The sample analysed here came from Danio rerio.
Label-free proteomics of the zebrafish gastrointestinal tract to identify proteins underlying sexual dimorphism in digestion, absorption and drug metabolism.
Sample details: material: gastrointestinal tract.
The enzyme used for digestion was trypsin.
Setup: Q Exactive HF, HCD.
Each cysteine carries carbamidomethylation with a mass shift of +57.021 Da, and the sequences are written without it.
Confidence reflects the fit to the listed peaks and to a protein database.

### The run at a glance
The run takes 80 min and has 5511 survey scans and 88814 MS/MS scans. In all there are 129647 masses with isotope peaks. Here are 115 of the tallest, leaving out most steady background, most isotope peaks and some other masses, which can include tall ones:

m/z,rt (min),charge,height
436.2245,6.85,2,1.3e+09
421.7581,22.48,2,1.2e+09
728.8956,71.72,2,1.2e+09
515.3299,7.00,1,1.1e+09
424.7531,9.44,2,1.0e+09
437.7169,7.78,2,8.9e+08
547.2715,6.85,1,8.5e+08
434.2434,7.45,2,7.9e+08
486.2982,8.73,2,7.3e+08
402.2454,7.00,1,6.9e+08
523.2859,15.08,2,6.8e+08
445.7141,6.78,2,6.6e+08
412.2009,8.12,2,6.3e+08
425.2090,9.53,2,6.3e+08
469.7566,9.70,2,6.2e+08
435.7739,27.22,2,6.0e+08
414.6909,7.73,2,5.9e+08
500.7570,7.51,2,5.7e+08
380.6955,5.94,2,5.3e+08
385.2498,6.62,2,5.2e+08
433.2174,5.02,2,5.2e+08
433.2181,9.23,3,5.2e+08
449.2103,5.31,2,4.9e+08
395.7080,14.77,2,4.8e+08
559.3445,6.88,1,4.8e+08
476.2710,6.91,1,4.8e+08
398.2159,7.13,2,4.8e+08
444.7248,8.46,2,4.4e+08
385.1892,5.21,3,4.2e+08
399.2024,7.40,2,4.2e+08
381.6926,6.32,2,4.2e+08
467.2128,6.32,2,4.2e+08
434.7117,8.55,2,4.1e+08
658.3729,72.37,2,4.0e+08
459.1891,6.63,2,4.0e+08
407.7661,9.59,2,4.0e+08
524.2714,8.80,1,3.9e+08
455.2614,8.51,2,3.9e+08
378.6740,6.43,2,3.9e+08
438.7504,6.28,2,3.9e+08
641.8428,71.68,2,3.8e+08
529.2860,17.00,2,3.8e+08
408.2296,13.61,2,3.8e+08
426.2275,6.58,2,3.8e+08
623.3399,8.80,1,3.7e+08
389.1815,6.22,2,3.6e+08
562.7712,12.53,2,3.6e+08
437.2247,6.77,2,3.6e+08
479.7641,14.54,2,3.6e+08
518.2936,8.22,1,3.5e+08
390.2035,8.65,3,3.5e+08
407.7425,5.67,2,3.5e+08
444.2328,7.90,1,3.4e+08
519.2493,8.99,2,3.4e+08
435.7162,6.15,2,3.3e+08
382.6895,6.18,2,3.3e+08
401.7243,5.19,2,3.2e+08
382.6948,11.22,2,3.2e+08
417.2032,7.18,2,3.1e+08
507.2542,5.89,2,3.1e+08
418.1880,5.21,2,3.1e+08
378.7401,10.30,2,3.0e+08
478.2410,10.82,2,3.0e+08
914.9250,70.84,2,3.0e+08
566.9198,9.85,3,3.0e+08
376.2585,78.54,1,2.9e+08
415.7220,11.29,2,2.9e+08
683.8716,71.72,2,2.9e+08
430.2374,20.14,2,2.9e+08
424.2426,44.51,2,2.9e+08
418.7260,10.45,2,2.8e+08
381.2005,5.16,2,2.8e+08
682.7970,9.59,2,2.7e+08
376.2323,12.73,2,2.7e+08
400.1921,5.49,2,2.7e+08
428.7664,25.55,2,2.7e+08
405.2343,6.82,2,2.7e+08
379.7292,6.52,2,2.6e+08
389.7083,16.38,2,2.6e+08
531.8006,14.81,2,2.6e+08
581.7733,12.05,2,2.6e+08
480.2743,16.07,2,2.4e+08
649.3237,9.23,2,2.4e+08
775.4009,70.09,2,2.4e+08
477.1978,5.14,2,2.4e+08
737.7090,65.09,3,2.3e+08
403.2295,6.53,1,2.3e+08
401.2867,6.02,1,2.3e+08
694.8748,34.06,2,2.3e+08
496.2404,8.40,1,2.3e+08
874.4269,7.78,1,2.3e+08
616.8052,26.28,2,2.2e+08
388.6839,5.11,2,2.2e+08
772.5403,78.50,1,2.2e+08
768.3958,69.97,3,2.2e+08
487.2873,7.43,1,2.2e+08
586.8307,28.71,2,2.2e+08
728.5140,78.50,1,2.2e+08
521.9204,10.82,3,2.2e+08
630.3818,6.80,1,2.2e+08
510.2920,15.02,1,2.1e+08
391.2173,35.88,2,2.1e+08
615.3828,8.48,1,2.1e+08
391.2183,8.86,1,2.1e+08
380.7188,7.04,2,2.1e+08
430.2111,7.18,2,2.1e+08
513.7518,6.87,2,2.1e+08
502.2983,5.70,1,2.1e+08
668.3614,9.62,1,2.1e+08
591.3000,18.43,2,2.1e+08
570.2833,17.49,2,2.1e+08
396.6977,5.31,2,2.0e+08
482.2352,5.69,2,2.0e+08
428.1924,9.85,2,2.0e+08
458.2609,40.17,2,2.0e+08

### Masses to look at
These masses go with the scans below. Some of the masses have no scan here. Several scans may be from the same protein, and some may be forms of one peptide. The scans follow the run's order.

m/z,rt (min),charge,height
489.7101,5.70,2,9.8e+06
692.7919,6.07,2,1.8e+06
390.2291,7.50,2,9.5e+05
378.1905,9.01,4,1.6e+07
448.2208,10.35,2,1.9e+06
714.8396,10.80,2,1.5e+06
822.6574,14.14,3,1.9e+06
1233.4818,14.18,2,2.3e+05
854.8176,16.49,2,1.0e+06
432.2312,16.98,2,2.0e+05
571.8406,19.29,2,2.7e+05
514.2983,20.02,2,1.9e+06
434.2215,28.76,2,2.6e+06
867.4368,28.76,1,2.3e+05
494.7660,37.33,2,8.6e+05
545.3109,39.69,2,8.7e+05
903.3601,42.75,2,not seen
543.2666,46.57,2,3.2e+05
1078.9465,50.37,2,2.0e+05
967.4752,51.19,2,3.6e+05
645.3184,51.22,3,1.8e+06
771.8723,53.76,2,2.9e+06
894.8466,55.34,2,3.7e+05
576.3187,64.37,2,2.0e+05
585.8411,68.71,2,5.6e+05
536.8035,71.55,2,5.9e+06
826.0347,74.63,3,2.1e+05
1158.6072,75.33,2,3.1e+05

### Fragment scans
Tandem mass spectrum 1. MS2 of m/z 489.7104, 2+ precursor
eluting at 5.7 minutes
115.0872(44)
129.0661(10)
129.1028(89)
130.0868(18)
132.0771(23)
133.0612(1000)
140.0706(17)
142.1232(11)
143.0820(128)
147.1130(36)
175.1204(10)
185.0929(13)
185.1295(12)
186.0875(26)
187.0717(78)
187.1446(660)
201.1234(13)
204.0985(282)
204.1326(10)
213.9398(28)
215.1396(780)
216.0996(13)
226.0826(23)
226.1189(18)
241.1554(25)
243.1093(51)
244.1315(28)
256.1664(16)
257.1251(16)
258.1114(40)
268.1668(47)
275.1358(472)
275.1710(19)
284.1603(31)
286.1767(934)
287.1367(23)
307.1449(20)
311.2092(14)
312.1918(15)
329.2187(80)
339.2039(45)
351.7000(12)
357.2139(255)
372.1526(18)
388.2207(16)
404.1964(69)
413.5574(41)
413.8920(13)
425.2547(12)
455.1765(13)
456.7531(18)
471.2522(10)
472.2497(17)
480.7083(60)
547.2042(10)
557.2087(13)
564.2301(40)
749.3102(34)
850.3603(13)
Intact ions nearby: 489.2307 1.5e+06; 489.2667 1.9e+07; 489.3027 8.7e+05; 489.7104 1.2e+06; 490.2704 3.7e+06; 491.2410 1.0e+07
Candidates:
1. QTGQCPCK, probability 90%
Ions assigned:
m/z 129.1028: y(1)-H2O
m/z 404.1964: y(3)
m/z 480.7083: precursor-H2O 2+
m/z 564.2301: y(4)
m/z 147.1130: y(1)
m/z 749.3102: y(6)
m/z 287.1367: b(3)
m/z 307.1449: y(2)
m/z 130.0868: y(1)-NH3
m/z 850.3603: y(7)
m/z 547.2042: y(4)-NH3

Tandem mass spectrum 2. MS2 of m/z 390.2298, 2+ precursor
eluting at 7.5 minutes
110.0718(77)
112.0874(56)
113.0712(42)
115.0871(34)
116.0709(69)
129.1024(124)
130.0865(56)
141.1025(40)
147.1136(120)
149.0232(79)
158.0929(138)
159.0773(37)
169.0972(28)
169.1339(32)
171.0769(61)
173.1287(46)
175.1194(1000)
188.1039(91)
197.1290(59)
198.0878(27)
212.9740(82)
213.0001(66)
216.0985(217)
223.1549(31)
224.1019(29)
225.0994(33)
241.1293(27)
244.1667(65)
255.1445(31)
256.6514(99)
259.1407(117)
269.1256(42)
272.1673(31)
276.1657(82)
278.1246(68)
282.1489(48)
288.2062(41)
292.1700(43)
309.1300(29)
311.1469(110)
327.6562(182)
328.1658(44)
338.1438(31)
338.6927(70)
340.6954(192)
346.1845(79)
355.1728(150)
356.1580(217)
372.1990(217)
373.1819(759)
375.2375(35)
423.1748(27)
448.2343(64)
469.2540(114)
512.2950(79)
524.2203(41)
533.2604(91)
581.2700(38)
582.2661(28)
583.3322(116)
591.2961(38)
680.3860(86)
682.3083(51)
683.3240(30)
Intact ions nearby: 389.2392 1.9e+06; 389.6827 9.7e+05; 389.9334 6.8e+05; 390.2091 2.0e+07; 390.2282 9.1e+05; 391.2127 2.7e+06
Candidates:
1. VPAHSLR, probability 99%
Ions assigned:
m/z 175.1194: y(1)
m/z 340.6954: y(6) 2+
m/z 158.0929: y(1)-NH3
m/z 583.3322: y(5)
m/z 256.6514: y(4) 2+
m/z 680.3860: y(6)
m/z 512.2950: y(4)
m/z 110.0718: H immonium
m/z 197.1290: b(2)
m/z 112.0874: R-NH3 immonium
m/z 292.1700: y(5) 2+
m/z 288.2062: y(2)
m/z 375.2375: y(3)
m/z 169.1339: a(2)

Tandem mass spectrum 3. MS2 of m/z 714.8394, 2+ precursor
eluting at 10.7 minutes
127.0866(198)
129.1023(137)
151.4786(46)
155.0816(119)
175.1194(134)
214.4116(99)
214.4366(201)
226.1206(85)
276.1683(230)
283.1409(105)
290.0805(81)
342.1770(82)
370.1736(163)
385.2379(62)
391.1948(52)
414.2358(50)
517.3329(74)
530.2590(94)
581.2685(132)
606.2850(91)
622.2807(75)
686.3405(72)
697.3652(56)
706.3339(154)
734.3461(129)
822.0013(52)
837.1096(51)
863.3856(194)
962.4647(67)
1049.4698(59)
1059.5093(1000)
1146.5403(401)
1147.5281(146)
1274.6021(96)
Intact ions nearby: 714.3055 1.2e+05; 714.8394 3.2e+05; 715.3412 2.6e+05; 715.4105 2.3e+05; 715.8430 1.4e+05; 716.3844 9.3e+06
Candidates:
1. GPQSPVEQSQDTR, probability 99%
Ions assigned:
m/z 1059.5093: y(9)
m/z 1146.5403: y(10)
m/z 276.1683: y(2)
m/z 127.0866: a(2)
m/z 863.3856: y(7)
m/z 370.1736: b(4)
m/z 706.3339: precursor-NH3 2+
m/z 175.1194: y(1)
m/z 734.3461: y(6)
m/z 155.0816: b(2)
m/z 283.1409: b(3)
m/z 1274.6021: y(11)
m/z 530.2590: y(9) 2+
m/z 606.2850: y(5)
m/z 226.1206: int(PQ)
m/z 342.1770: a(4)
m/z 962.4647: y(8)
m/z 391.1948: y(3)

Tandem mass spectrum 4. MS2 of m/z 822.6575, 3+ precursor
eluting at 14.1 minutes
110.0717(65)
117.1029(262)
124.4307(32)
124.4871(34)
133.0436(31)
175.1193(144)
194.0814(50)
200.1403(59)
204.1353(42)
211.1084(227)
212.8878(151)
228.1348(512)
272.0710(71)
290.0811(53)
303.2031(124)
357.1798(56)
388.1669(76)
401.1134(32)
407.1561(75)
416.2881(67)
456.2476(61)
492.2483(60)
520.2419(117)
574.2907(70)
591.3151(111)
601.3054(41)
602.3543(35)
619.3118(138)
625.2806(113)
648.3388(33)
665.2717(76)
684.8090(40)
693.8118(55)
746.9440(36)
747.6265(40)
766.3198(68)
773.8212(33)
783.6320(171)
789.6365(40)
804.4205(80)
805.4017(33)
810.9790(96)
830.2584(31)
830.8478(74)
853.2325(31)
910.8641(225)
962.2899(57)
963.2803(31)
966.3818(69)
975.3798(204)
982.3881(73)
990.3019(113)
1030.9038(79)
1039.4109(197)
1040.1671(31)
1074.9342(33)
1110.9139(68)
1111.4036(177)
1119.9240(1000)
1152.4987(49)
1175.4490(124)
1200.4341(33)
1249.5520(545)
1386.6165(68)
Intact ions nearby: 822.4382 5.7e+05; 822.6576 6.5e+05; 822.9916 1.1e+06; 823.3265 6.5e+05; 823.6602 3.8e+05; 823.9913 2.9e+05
Candidates:
1. VQCEECNCHPLGSETSQCDR, probability 99%
Ions assigned:
m/z 1119.9240: y(18) 2+
m/z 1249.5520: y(11)
m/z 228.1348: b(2)
m/z 211.1084: b(2)-NH3
m/z 910.8641: y(15) 2+
m/z 975.3798: y(16) 2+
m/z 1039.4109: y(9)
m/z 1111.4036: y(18)-NH3 2+
m/z 175.1193: y(1)
m/z 1175.4490: y(19)-NH3 2+
m/z 625.2806: y(11) 2+
m/z 1030.9038: y(17)-H2O 2+
m/z 388.1669: b(3)
m/z 665.2717: y(5)
m/z 830.8478: y(14) 2+
m/z 982.3881: y(8)
m/z 272.0710: int(CE-H2O)
m/z 966.3818: y(16)-H2O 2+
m/z 1110.9139: y(18)-H2O 2+
m/z 1386.6165: y(12)
m/z 766.3198: y(6)
m/z 110.0717: H immonium
m/z 200.1403: a(2)
m/z 693.8118: y(12) 2+
m/z 290.0811: int(CE)
m/z 1152.4987: y(10)
m/z 684.8090: y(12)-H2O 2+
m/z 789.6365: y(19) 3+
m/z 773.8212: y(13) 2+
m/z 133.0436: C(cam) immonium

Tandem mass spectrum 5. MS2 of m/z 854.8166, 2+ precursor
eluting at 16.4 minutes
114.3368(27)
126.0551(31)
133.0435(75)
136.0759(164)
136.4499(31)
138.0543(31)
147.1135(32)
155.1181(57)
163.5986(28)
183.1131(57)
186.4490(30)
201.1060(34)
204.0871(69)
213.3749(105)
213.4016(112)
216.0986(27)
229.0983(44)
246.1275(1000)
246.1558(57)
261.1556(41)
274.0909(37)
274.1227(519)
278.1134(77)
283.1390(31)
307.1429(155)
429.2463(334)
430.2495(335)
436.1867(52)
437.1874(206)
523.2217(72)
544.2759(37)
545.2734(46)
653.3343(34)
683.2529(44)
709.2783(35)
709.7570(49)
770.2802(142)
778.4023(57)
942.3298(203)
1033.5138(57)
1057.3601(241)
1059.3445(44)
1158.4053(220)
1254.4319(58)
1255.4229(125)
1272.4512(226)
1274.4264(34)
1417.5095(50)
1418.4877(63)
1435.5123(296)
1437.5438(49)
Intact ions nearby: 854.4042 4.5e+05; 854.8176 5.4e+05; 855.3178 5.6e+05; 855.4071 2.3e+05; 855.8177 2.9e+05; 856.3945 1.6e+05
Candidates:
1. CLYNTDGDSCSECK, probability 99%
Ions assigned:
m/z 246.1275: a(2)
m/z 274.1227: b(2)
m/z 1435.5123: y(12)
m/z 1057.3601: y(9)
m/z 1272.4512: y(11)
m/z 1158.4053: y(10)
m/z 437.1874: b(3)
m/z 942.3298: y(8)
m/z 136.0759: Y immonium
m/z 307.1429: y(2)
m/z 770.2802: y(6)
m/z 278.1134: int(YN)
m/z 133.0435: a(1)
m/z 523.2217: y(4)
m/z 1418.4877: y(12)-NH3
m/z 1254.4319: y(11)-H2O
m/z 436.1867: y(3)
m/z 1417.5095: y(12)-H2O
m/z 683.2529: y(5)
m/z 147.1135: y(1)
m/z 216.0986: int(NT)

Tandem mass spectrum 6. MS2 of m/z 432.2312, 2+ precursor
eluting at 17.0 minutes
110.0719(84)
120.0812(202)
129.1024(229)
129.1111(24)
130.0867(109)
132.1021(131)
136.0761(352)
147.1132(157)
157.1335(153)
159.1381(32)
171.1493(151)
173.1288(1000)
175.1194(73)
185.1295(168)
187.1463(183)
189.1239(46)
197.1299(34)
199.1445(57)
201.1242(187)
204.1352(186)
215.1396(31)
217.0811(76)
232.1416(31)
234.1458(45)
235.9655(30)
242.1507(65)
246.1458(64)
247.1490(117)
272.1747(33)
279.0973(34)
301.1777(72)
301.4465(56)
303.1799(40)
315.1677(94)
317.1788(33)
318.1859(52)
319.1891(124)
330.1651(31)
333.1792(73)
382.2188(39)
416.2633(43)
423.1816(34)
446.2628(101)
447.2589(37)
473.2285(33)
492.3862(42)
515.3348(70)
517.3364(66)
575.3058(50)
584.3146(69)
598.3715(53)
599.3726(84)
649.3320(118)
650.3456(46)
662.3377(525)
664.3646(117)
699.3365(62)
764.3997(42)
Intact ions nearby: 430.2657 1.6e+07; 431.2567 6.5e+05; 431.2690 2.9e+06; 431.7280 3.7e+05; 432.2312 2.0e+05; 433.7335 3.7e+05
Candidates:
1. SLSELEGK as its M+1 isotope, probability 99%
Ions assigned:
m/z 173.1288: a(2)
m/z 662.3377: y(6)
m/z 129.1024: y(1)-H2O
m/z 201.1242: b(2)
m/z 204.1352: y(2)
m/z 147.1132: y(1)
m/z 130.0867: y(1)-NH3
m/z 446.2628: y(4)
m/z 315.1677: y(3)-H2O
m/z 333.1792: y(3)
m/z 575.3058: y(5)
m/z 330.1651: int(LSE)

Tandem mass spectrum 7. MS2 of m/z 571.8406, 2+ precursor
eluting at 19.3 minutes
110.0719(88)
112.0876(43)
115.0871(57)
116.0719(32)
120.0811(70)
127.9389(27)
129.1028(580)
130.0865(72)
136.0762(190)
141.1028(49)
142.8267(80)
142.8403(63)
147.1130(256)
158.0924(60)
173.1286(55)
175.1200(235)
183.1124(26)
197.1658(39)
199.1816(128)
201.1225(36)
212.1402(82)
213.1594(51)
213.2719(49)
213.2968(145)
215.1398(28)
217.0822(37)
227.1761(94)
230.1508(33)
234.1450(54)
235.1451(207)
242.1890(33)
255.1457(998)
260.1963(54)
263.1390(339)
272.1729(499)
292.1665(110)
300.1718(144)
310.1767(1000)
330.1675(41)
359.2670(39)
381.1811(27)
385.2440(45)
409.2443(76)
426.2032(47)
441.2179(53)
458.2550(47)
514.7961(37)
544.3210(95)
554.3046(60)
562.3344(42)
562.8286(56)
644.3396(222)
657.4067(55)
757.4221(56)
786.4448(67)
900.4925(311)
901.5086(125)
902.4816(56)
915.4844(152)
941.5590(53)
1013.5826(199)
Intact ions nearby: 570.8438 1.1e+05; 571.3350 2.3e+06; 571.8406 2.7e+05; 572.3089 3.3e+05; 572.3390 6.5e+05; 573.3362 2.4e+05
Candidates:
1. KLNEILQQR as its M+1 isotope, probability 90%
Ions assigned:
m/z 900.4925: y(7)
m/z 175.1200: y(1)
m/z 1013.5826: y(8)
m/z 544.3210: y(4)
m/z 786.4448: y(6)
m/z 158.0924: y(1)-NH3
m/z 562.8286: precursor-NH3 2+
m/z 657.4067: y(5)
m/z 112.0876: R-NH3 immonium
m/z 562.3344: precursor-H2O 2+
m/z 242.1890: b(2)

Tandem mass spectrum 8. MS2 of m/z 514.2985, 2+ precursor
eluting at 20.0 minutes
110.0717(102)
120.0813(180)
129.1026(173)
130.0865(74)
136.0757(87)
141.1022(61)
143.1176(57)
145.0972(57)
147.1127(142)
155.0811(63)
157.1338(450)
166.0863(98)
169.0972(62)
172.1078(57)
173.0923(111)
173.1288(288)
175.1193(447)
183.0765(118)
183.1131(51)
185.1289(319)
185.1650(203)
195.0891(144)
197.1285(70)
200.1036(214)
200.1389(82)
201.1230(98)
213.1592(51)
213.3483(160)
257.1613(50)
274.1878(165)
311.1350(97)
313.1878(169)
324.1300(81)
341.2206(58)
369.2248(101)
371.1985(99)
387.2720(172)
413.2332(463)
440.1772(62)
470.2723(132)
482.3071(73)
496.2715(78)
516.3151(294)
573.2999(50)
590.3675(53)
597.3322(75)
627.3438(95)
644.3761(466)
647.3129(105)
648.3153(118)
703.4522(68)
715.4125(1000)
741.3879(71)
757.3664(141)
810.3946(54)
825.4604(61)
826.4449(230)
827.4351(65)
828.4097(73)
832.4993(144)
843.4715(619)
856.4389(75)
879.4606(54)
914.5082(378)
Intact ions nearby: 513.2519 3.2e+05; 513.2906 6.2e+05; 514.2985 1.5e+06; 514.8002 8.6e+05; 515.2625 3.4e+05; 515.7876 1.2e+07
Candidates:
1. LAQAQELVR, probability 99%
Ions assigned:
m/z 715.4125: y(6)
m/z 843.4715: y(7)
m/z 644.3761: y(5)
m/z 413.2332: y(7)-H2O 2+
m/z 157.1338: a(2)
m/z 175.1193: y(1)
m/z 914.5082: y(8)
m/z 185.1289: b(2)
m/z 516.3151: y(4)
m/z 826.4449: y(7)-NH3
m/z 200.1036: int(AQ)
m/z 185.1650: int(LV-CO)
m/z 387.2720: y(3)
m/z 313.1878: b(3)
m/z 274.1878: y(2)
m/z 627.3438: y(5)-NH3
m/z 825.4604: y(7)-H2O
m/z 172.1078: int(AQ-CO)
m/z 213.1592: int(LV)
m/z 257.1613: y(2)-NH3
Another precursor seems to contribute: TAVCDIPPR, 2+, precursor 514.76. Ions: b(2) 173.0923, y(3) 369.2248, y(4) 482.3071, y(6) 757.3664, y(7) 856.4389

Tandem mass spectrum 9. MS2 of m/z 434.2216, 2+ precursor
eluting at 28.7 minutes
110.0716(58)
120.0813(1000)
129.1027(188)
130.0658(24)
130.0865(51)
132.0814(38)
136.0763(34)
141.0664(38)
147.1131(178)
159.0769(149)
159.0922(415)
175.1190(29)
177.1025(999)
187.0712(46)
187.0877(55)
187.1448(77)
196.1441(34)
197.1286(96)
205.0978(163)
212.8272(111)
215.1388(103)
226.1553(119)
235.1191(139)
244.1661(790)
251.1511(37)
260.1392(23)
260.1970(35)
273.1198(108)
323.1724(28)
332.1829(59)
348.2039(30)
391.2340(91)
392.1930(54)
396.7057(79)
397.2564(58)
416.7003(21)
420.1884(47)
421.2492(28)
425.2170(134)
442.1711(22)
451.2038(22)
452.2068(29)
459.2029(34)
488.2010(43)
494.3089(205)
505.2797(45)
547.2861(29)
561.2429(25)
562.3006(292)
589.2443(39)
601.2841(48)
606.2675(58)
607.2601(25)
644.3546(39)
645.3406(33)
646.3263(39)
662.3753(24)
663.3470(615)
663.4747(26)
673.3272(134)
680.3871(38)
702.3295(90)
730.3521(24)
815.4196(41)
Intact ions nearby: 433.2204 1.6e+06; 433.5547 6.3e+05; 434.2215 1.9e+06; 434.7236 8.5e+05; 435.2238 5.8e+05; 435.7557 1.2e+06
Candidates:
1. GFTGNFPK, probability 99%
Ions assigned:
m/z 120.0813: F immonium
m/z 177.1025: a(2)
m/z 244.1661: y(2)
m/z 663.3470: y(6)
m/z 562.3006: y(5)
m/z 129.1027: y(1)-H2O
m/z 147.1131: y(1)
m/z 205.0978: b(2)
m/z 159.0769: int(TG)
m/z 425.2170: precursor-H2O 2+
m/z 226.1553: y(2)-H2O
m/z 273.1198: int(TGN)
m/z 391.2340: y(3)
m/z 396.7057: y(7)-H2O 2+
m/z 606.2675: b(6)-H2O
m/z 187.0877: b(2)-H2O
m/z 130.0865: y(1)-NH3
m/z 420.1884: int(FTGN)
m/z 505.2797: y(4)
m/z 646.3263: y(6)-NH3
m/z 141.0664: int(TG-H2O)
m/z 459.2029: b(5)-H2O
m/z 645.3406: y(6)-H2O
m/z 323.1724: y(6)-H2O 2+

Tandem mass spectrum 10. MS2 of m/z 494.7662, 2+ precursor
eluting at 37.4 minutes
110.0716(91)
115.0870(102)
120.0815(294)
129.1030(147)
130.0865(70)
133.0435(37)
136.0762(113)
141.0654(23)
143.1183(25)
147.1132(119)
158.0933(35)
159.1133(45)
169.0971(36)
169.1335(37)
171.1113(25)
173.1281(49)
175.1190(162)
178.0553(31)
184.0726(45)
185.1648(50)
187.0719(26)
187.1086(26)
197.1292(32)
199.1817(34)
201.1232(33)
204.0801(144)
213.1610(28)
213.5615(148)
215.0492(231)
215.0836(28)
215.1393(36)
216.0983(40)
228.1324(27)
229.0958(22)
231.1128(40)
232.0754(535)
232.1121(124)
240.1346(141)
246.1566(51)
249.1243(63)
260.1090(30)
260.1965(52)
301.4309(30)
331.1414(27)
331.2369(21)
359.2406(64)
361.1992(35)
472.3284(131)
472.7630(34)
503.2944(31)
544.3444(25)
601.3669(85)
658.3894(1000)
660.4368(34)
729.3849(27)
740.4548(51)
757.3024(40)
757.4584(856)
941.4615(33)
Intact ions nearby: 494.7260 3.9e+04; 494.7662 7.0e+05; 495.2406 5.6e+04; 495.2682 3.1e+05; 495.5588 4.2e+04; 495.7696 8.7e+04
Candidates:
1. ACVGELLAR, probability 99%
Ions assigned:
m/z 658.3894: y(6)
m/z 757.4584: y(7)
m/z 232.0754: b(2)
m/z 175.1190: y(1)
m/z 204.0801: a(2)
m/z 472.3284: y(4)
m/z 232.1121: int(CV-CO)
m/z 601.3669: y(5)
m/z 359.2406: y(3)
m/z 246.1566: y(2)
m/z 133.0435: C(cam) immonium
m/z 158.0933: y(1)-NH3
m/z 260.1090: int(CV)
m/z 331.1414: b(3)
m/z 187.0719: int(GE)

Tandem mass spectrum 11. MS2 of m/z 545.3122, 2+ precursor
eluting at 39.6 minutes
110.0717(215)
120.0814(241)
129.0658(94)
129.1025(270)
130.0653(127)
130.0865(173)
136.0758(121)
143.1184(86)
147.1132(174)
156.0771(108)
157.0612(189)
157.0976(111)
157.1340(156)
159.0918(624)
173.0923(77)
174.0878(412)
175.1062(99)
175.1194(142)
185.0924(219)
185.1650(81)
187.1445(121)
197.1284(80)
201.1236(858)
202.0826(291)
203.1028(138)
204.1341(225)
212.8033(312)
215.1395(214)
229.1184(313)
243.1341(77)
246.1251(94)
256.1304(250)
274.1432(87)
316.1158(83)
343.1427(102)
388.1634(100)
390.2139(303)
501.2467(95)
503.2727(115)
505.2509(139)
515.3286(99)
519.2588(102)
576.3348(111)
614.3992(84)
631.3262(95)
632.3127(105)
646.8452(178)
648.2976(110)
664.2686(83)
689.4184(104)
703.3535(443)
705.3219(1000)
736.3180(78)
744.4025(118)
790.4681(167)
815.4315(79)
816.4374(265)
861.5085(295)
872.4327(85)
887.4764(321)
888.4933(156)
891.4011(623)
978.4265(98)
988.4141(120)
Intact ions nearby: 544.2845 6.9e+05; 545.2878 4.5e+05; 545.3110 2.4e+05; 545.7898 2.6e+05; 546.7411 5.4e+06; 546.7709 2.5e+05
Candidates:
1. DIATLTQTVK, probability 99%
Ions assigned:
m/z 201.1236: a(2)
m/z 229.1184: b(2)
m/z 861.5085: y(8)
m/z 129.1025: y(1)-H2O
m/z 147.1132: y(1)
m/z 130.0865: y(1)-NH3
m/z 790.4681: y(7)
m/z 576.3348: y(5)
m/z 689.4184: y(6)

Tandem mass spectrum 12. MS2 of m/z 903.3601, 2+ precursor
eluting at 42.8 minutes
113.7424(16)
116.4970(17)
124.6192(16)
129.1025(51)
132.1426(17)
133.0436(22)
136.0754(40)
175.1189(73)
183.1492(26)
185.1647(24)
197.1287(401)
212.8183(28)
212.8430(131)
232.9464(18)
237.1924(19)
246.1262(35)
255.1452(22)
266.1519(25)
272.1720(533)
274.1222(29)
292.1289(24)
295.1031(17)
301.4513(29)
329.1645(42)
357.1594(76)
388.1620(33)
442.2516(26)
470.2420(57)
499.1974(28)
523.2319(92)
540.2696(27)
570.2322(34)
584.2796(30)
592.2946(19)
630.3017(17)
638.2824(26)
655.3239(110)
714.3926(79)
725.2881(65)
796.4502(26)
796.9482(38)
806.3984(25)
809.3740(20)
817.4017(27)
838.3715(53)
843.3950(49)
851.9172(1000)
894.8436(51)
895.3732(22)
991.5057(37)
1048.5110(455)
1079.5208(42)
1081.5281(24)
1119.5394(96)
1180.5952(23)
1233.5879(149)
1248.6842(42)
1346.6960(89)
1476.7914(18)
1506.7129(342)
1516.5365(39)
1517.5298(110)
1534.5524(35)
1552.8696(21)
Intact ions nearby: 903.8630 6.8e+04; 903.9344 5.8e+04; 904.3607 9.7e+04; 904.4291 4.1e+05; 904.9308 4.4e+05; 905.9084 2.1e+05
Candidates:
1. QCNECEAFHWGDPR, probability 60%
Ions assigned:
m/z 272.1720: y(2)
m/z 1517.5298: b(12)-NH3
m/z 175.1189: y(1)
m/z 894.8436: precursor-NH3 2+
m/z 1516.5365: b(12)-H2O
m/z 1534.5524: b(12)
m/z 255.1452: y(2)-NH3
m/z 133.0436: C(cam) immonium
m/z 630.3017: y(5)

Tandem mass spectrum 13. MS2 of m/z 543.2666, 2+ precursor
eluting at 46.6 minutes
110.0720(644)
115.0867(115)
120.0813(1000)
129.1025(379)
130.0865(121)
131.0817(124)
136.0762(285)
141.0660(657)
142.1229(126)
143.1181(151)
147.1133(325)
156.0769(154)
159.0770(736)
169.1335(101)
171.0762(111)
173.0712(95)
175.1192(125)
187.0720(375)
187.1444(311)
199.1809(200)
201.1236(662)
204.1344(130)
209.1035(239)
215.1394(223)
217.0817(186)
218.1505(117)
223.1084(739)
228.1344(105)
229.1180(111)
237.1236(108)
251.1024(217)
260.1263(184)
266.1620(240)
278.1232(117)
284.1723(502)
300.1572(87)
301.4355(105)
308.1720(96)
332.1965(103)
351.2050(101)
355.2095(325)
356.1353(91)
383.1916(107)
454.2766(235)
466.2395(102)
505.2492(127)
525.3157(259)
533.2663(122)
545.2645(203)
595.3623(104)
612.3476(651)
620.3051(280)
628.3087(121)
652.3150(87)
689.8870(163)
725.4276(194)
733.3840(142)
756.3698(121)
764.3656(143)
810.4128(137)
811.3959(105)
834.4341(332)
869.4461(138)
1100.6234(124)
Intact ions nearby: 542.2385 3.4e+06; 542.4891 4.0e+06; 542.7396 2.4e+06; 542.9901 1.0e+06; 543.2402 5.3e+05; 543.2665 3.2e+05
Candidates:
1. TDLQNYFGK, probability 99%
Ions assigned:
m/z 120.0813: F immonium
m/z 129.1025: y(1)-H2O
m/z 147.1133: y(1)
m/z 136.0762: Y immonium
m/z 217.0817: b(2)
m/z 869.4461: y(7)
m/z 204.1344: y(2)
m/z 756.3698: y(6)
m/z 628.3087: y(5)
m/z 130.0865: y(1)-NH3
m/z 351.2050: y(3)

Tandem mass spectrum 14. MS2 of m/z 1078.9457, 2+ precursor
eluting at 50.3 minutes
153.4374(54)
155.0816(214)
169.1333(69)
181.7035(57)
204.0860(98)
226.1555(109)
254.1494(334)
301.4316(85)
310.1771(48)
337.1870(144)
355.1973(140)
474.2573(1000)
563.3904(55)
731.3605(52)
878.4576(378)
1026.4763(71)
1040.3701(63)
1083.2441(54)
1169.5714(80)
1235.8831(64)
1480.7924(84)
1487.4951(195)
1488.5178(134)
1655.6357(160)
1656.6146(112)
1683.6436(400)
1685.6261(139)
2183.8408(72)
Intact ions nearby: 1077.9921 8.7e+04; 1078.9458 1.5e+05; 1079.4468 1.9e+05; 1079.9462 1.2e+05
Candidates:
1. GSCFCYGHASECAPVPGVTT, probability 60%
Ions assigned:
m/z 474.2573: y(5)
m/z 1683.6436: b(15)
m/z 254.1494: int(VPG)
m/z 1487.4951: b(13)
m/z 1655.6357: a(15)
m/z 355.1973: int(PGVT)
m/z 1040.3701: b(9)

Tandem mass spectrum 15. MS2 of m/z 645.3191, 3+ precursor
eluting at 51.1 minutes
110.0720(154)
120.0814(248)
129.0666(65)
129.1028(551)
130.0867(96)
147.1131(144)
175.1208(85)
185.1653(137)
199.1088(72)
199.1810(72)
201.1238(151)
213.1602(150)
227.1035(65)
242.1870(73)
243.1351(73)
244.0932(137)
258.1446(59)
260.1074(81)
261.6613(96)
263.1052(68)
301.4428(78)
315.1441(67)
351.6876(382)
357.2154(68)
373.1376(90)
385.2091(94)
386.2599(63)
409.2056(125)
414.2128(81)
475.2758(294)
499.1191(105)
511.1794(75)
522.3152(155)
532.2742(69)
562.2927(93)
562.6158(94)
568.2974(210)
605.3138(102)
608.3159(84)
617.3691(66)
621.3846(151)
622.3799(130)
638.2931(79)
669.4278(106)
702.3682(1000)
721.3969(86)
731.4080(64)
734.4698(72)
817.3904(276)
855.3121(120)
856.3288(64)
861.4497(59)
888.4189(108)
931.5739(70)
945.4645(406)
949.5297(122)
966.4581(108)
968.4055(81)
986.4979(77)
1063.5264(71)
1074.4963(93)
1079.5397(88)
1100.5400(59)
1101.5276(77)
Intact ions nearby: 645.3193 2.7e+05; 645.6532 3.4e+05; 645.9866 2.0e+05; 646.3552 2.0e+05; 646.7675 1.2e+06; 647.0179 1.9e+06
Candidates:
1. IKDFLNEEGADPESIEK, probability 99%
Ions assigned:
m/z 702.3682: y(6)
m/z 129.1028: y(1)-H2O
m/z 945.4645: y(9)
m/z 351.6876: y(6) 2+
m/z 817.3904: y(7)
m/z 120.0814: F immonium
m/z 147.1131: y(1)
m/z 244.0932: int(GAD)
m/z 409.2056: y(7) 2+
m/z 888.4189: y(8)
m/z 605.3138: y(5)
m/z 130.0867: y(1)-NH3
m/z 1074.4963: y(10)
m/z 373.1376: int(NEE)
m/z 242.1870: b(2)
m/z 357.2154: b(3)
m/z 617.3691: b(5)
m/z 731.4080: b(6)
m/z 1100.5400: b(10)-NH3
m/z 258.1446: y(2)-H2O

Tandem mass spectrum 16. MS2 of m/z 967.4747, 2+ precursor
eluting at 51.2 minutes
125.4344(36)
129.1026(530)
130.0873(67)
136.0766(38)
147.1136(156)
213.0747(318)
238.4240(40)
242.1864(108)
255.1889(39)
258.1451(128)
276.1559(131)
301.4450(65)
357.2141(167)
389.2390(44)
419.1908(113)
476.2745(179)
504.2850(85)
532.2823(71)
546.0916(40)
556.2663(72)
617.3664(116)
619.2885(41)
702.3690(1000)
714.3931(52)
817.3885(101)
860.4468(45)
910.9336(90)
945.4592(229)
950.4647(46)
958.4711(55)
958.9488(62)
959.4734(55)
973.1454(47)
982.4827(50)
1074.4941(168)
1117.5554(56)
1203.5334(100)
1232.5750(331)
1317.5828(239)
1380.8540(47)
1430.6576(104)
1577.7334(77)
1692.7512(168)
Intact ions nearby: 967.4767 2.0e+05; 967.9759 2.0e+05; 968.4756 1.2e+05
Same neutral mass as scan 15, at another charge and at about the same time. Shared peaks include that scan's b(2), b(3), b(5), y(1), y(6), y(7), y(9) and y(10).
Candidates:
1. IKDFLNEEGADPESIEK, probability 99%
Ions assigned:
m/z 702.3690: y(6)
m/z 129.1026: y(1)-H2O
m/z 1232.5750: b(11)
m/z 1317.5828: y(12)
m/z 945.4592: y(9)
m/z 476.2745: y(4)
m/z 1692.7512: y(15)
m/z 1074.4941: y(10)
m/z 357.2141: b(3)
m/z 147.1136: y(1)
m/z 276.1559: y(2)
m/z 258.1451: y(2)-H2O
m/z 617.3664: b(5)
m/z 242.1864: b(2)
m/z 1430.6576: y(13)
m/z 817.3885: y(7)
m/z 1203.5334: y(11)
m/z 910.9336: y(16) 2+
m/z 504.2850: b(4)
m/z 1577.7334: y(14)
m/z 130.0873: y(1)-NH3
m/z 958.9488: precursor-NH3 2+
m/z 1117.5554: b(10)
m/z 958.4711: precursor-H2O 2+
m/z 714.3931: b(6)-NH3
m/z 860.4468: b(7)
m/z 389.2390: y(3)

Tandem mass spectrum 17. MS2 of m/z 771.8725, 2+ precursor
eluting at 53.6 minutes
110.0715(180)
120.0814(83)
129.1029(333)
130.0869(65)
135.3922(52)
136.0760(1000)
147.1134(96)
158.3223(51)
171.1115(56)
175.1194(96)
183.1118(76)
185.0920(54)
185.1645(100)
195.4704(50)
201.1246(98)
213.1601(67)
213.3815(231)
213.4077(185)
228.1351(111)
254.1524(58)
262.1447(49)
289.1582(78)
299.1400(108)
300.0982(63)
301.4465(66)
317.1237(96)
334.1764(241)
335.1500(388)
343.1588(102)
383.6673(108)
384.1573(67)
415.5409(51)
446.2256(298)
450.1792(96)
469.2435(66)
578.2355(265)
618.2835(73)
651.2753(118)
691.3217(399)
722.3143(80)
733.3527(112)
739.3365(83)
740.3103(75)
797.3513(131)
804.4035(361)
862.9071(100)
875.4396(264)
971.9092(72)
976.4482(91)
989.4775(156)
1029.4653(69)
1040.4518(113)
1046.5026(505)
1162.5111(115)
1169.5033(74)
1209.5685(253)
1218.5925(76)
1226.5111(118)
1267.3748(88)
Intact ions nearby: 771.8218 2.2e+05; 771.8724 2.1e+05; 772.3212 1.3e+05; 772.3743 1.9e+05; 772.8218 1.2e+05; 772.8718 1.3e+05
Candidates:
1. LGYYGNALIQDCR, probability 99%
Ions assigned:
m/z 136.0760: Y immonium
m/z 1046.5026: y(9)
m/z 691.3217: y(5)
m/z 335.1500: y(2)
m/z 804.4035: y(6)
m/z 578.2355: y(4)
m/z 875.4396: y(7)
m/z 1209.5685: y(10)
m/z 334.1764: b(3)
m/z 989.4775: y(8)
m/z 651.2753: b(6)-NH3
m/z 450.1792: y(3)
m/z 175.1194: y(1)
m/z 739.3365: b(7)
m/z 722.3143: b(7)-NH3
m/z 1029.4653: y(9)-NH3
m/z 384.1573: int(GYY)
m/z 171.1115: b(2)

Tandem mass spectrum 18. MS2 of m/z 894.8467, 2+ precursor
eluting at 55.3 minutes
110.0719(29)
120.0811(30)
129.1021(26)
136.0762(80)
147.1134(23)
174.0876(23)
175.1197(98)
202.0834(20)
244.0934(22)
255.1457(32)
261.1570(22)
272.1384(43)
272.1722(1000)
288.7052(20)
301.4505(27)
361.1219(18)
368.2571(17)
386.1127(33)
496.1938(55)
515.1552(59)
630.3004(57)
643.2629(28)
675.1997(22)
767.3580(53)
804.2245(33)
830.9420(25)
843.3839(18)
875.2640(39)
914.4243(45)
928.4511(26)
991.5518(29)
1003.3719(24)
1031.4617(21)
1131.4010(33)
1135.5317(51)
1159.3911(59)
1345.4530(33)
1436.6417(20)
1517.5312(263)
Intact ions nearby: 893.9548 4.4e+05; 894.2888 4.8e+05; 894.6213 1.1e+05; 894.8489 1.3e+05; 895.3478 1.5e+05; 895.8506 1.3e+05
Candidates:
1. [-17.0265]-QCNECEAFHWGDPR, probability 99%
Ions assigned:
m/z 272.1722: y(2)
m/z 1517.5312: b(12)
m/z 175.1197: y(1)
m/z 1159.3911: b(9)
m/z 515.1552: b(4)
m/z 630.3004: y(5)
m/z 496.1938: int(HWGD)
m/z 767.3580: y(6)
m/z 914.4243: y(7)
m/z 875.2640: b(7)
m/z 386.1127: b(3)
m/z 1131.4010: a(9)
m/z 804.2245: b(6)
m/z 255.1457: y(2)-NH3
m/z 120.0811: F immonium
m/z 110.0719: H immonium
m/z 244.0934: int(NE)

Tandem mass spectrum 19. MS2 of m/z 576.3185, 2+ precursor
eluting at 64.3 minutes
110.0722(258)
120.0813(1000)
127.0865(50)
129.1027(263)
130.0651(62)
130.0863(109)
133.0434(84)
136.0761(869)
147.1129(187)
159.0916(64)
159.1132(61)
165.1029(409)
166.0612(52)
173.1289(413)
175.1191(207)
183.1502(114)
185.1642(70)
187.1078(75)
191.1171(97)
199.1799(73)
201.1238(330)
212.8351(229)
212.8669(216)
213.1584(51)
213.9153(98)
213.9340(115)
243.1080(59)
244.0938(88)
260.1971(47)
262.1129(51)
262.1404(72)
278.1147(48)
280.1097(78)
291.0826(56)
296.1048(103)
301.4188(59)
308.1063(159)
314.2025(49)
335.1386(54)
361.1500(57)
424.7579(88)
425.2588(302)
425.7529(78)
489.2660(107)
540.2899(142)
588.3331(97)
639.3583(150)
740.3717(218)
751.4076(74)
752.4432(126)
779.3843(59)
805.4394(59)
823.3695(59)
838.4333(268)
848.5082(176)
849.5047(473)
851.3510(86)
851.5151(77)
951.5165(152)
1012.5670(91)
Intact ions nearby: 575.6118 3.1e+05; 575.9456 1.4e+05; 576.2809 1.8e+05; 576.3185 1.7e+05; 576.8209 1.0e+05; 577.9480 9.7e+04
Candidates:
1. SLLSYVVQDK, probability 99%
Ions assigned:
m/z 136.0761: Y immonium
m/z 173.1289: a(2)
m/z 201.1238: b(2)
m/z 838.4333: y(7)
m/z 129.1027: y(1)-H2O
m/z 147.1129: y(1)
m/z 951.5165: y(8)
m/z 130.0863: y(1)-NH3
m/z 489.2660: y(4)
m/z 588.3331: y(5)
m/z 751.4076: y(6)
m/z 262.1404: y(2)

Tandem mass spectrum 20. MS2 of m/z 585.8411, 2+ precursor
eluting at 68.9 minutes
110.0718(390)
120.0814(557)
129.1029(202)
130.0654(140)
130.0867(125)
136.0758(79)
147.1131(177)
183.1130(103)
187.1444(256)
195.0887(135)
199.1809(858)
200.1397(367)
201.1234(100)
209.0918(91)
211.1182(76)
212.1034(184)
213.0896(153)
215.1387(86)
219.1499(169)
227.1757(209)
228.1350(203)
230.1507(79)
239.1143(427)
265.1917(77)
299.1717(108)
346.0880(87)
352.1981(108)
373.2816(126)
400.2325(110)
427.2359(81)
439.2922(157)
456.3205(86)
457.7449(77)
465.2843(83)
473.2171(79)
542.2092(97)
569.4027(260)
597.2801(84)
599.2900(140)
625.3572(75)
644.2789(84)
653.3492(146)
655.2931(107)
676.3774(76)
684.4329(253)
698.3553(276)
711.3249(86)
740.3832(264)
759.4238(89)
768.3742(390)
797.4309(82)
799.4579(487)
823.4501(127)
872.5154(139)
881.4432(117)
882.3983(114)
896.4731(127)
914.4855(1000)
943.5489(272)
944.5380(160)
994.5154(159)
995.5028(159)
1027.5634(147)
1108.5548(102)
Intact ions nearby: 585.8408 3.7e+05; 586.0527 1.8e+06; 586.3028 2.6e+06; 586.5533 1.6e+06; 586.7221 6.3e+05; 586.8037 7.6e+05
Candidates:
1. NLALEQLIEK, probability 60%
Ions assigned:
m/z 200.1397: a(2)
m/z 943.5489: y(8)
m/z 228.1350: b(2)
m/z 129.1029: y(1)-H2O
m/z 147.1131: y(1)
m/z 872.5154: y(7)
m/z 130.0867: y(1)-NH3
m/z 299.1717: b(3)
m/z 759.4238: y(6)

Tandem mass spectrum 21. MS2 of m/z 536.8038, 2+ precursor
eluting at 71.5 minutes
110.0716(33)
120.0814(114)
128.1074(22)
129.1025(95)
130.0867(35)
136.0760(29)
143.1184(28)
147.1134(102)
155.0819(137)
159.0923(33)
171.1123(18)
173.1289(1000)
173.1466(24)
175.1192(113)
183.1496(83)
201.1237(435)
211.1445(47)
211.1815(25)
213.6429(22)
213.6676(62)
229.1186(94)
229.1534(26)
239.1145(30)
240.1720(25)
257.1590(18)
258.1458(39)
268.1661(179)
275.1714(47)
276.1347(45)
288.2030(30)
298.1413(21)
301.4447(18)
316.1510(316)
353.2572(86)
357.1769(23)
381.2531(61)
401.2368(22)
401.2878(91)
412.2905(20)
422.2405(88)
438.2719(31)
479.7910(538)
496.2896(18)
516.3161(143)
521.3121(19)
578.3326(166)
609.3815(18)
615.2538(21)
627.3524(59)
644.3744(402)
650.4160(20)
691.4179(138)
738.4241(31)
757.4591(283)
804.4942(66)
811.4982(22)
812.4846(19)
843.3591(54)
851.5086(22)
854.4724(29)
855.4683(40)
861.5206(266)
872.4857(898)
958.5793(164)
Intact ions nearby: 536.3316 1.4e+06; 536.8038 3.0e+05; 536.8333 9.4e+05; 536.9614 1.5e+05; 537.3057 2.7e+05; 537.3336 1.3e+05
Candidates:
1. SLDIQDLLR, probability 99%
Ions assigned:
m/z 173.1289: a(2)
m/z 872.4857: y(7)
m/z 201.1237: b(2)
m/z 644.3744: y(5)
m/z 316.1510: b(3)
m/z 757.4591: y(6)
m/z 516.3161: y(4)
m/z 175.1192: y(1)
m/z 229.1186: int(LD)
m/z 401.2878: y(3)
m/z 627.3524: y(5)-NH3
m/z 288.2030: y(2)
m/z 854.4724: y(7)-H2O
m/z 357.1769: int(DIQ)
m/z 298.1413: b(3)-H2O

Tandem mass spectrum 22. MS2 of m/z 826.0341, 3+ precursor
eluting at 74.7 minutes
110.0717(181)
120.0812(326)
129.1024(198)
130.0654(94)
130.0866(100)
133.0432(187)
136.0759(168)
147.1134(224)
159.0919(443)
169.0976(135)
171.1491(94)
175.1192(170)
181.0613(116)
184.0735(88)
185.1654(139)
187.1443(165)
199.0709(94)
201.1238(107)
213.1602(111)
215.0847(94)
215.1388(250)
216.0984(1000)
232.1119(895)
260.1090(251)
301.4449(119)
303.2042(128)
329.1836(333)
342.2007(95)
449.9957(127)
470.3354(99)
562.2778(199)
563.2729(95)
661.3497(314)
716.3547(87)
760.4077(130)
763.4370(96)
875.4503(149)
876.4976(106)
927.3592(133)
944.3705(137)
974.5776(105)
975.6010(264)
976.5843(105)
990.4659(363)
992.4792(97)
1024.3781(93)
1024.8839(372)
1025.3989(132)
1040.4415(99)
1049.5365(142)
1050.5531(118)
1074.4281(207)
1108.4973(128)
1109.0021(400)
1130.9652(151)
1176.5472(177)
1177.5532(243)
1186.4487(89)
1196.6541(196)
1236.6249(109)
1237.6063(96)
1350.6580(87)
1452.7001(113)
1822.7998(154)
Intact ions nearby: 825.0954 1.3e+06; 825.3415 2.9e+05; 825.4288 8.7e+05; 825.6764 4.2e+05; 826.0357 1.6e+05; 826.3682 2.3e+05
Candidates:
1. CVPCHPCFQLWDDVVCQVR as its M+1 isotope, probability 99%
Ions assigned:
m/z 232.1119: a(2)
m/z 159.0919: W immonium
m/z 1109.0021: y(17) 2+ 13C
m/z 990.4659: y(8)
m/z 120.0812: F immonium
m/z 661.3497: y(5)
m/z 260.1090: b(2)
m/z 1177.5532: y(9) 13C
m/z 562.2778: y(4)
m/z 133.0432: a(1)
m/z 110.0717: H immonium
m/z 1176.5472: y(9)
m/z 175.1192: y(1)
m/z 875.4503: y(7)
m/z 760.4077: y(6)
m/z 1108.4973: y(17) 2+
m/z 1186.4487: b(9)

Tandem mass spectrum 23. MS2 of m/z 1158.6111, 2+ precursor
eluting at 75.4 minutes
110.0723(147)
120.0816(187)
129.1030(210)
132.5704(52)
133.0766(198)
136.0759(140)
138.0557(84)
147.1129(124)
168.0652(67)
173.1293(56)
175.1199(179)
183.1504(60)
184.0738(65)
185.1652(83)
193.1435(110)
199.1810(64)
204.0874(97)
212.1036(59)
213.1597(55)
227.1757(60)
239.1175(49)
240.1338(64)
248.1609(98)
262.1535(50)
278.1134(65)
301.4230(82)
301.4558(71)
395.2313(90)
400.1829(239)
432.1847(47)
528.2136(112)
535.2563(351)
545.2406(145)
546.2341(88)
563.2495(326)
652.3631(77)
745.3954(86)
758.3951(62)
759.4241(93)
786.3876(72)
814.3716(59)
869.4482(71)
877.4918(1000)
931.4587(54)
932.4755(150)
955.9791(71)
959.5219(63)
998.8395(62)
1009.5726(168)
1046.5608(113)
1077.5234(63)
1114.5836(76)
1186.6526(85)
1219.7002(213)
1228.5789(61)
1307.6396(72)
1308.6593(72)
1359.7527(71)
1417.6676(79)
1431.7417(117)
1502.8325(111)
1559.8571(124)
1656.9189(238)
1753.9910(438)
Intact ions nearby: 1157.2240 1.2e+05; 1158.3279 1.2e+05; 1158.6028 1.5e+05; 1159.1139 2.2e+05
Candidates:
1. TPSNYPPGPWPLPFLGTVFTK, probability 99%
Ions assigned:
m/z 877.4918: y(16) 2+
m/z 1753.9910: y(16)
m/z 563.2495: b(5)
m/z 400.1829: b(4)
m/z 1656.9189: y(15)
m/z 1219.7002: y(11)
m/z 129.1030: y(1)-H2O
m/z 120.0816: F immonium
m/z 1009.5726: y(9)
m/z 545.2406: b(5)-H2O
m/z 136.0759: Y immonium
m/z 147.1129: y(1)
m/z 1559.8571: y(14)
m/z 1502.8325: y(13)
m/z 248.1609: y(2)
m/z 395.2313: y(3)
m/z 652.3631: y(6)
m/z 1307.6396: b(12)
m/z 278.1134: int(NY)
m/z 814.3716: b(8)

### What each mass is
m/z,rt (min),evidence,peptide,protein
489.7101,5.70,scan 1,QTGQCPCK,lamb2l
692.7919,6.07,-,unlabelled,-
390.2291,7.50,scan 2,VPAHSLR,lamb2l
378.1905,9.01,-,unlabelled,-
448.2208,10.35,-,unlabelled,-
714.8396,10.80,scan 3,GPQSPVEQSQDTR,lamb2l
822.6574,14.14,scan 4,VQCEECNCHPLGSETSQCDR,lamb2l
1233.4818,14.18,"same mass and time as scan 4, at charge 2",VQCEECNCHPLGSETSQCDR,lamb2l
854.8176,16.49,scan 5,CLYNTDGDSCSECK,lamb2l
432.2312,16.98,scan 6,SLSELEGK as its M+1 isotope,lamb2l
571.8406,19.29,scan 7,KLNEILQQR as its M+1 isotope,Interferon-induced very large GTPase 1 isoform X1 (A0A8M9PQC7)
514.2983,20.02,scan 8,LAQAQELVR,lamb2l
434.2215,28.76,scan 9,GFTGNFPK,lamb2l
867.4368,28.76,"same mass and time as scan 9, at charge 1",GFTGNFPK,lamb2l
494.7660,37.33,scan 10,ACVGELLAR,cyp2ad2
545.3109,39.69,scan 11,DIATLTQTVK,lamb2l
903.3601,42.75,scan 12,QCNECEAFHWGDPR (uncertain),"lamb2l, if the peptide is right"
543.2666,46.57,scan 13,TDLQNYFGK,Interferon-induced very large GTPase 1 isoform X1 (A0A8M9PQC7)
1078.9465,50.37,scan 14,GSCFCYGHASECAPVPGVTT (uncertain),"lamb2l, if the peptide is right"
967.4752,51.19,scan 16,IKDFLNEEGADPESIEK,lamb2l
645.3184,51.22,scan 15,IKDFLNEEGADPESIEK,lamb2l
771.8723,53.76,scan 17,LGYYGNALIQDCR,lamb2l
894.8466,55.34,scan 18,[-17.0265]-QCNECEAFHWGDPR,lamb2l
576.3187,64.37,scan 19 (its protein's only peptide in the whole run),SLLSYVVQDK,prorp (rests on one peptide)
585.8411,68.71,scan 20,NLALEQLIEK (uncertain),"Interferon-induced very large GTPase 1 isoform X1 (A0A8M9PQC7), if the peptide is right"
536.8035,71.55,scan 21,SLDIQDLLR,lamb2l
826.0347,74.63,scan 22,CVPCHPCFQLWDDVVCQVR as its M+1 isotope,lamb2l
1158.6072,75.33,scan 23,TPSNYPPGPWPLPFLGTVFTK,cyp2ad2

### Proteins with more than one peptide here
- Scans 1, 2, 3, 4, 5, 6, 8, 9, 11, 15, 16, 17, 18, 21 and 22: 14 peptides of Laminin subunit beta-1 isoform X1 (lamb2l, A0A8M9PDX2). These scans cover residues 174-180, 218-226, 1043-1069, 1093-1100, 1156-1189, 1211-1237, 1271-1279, 1385-1397, 1421-1428, 1517-1526 and 1557-1573 of its 1836 residues. Scans 12 and 14 may belong here too.
- Scans 7 and 13: 2 peptides of Interferon-induced very large GTPase 1 isoform X1 (zmp:0000000845, A0A8M9PQC7). These scans cover residues 1228-1236 and 1776-1784 of its 1812 residues. Scan 20 may belong here too.
- Scans 10 and 23: 2 peptides of Cytochrome P450 (cyp2ad2, Q98T96). These scans cover residues 33-53 and 438-446 of its 492 residues.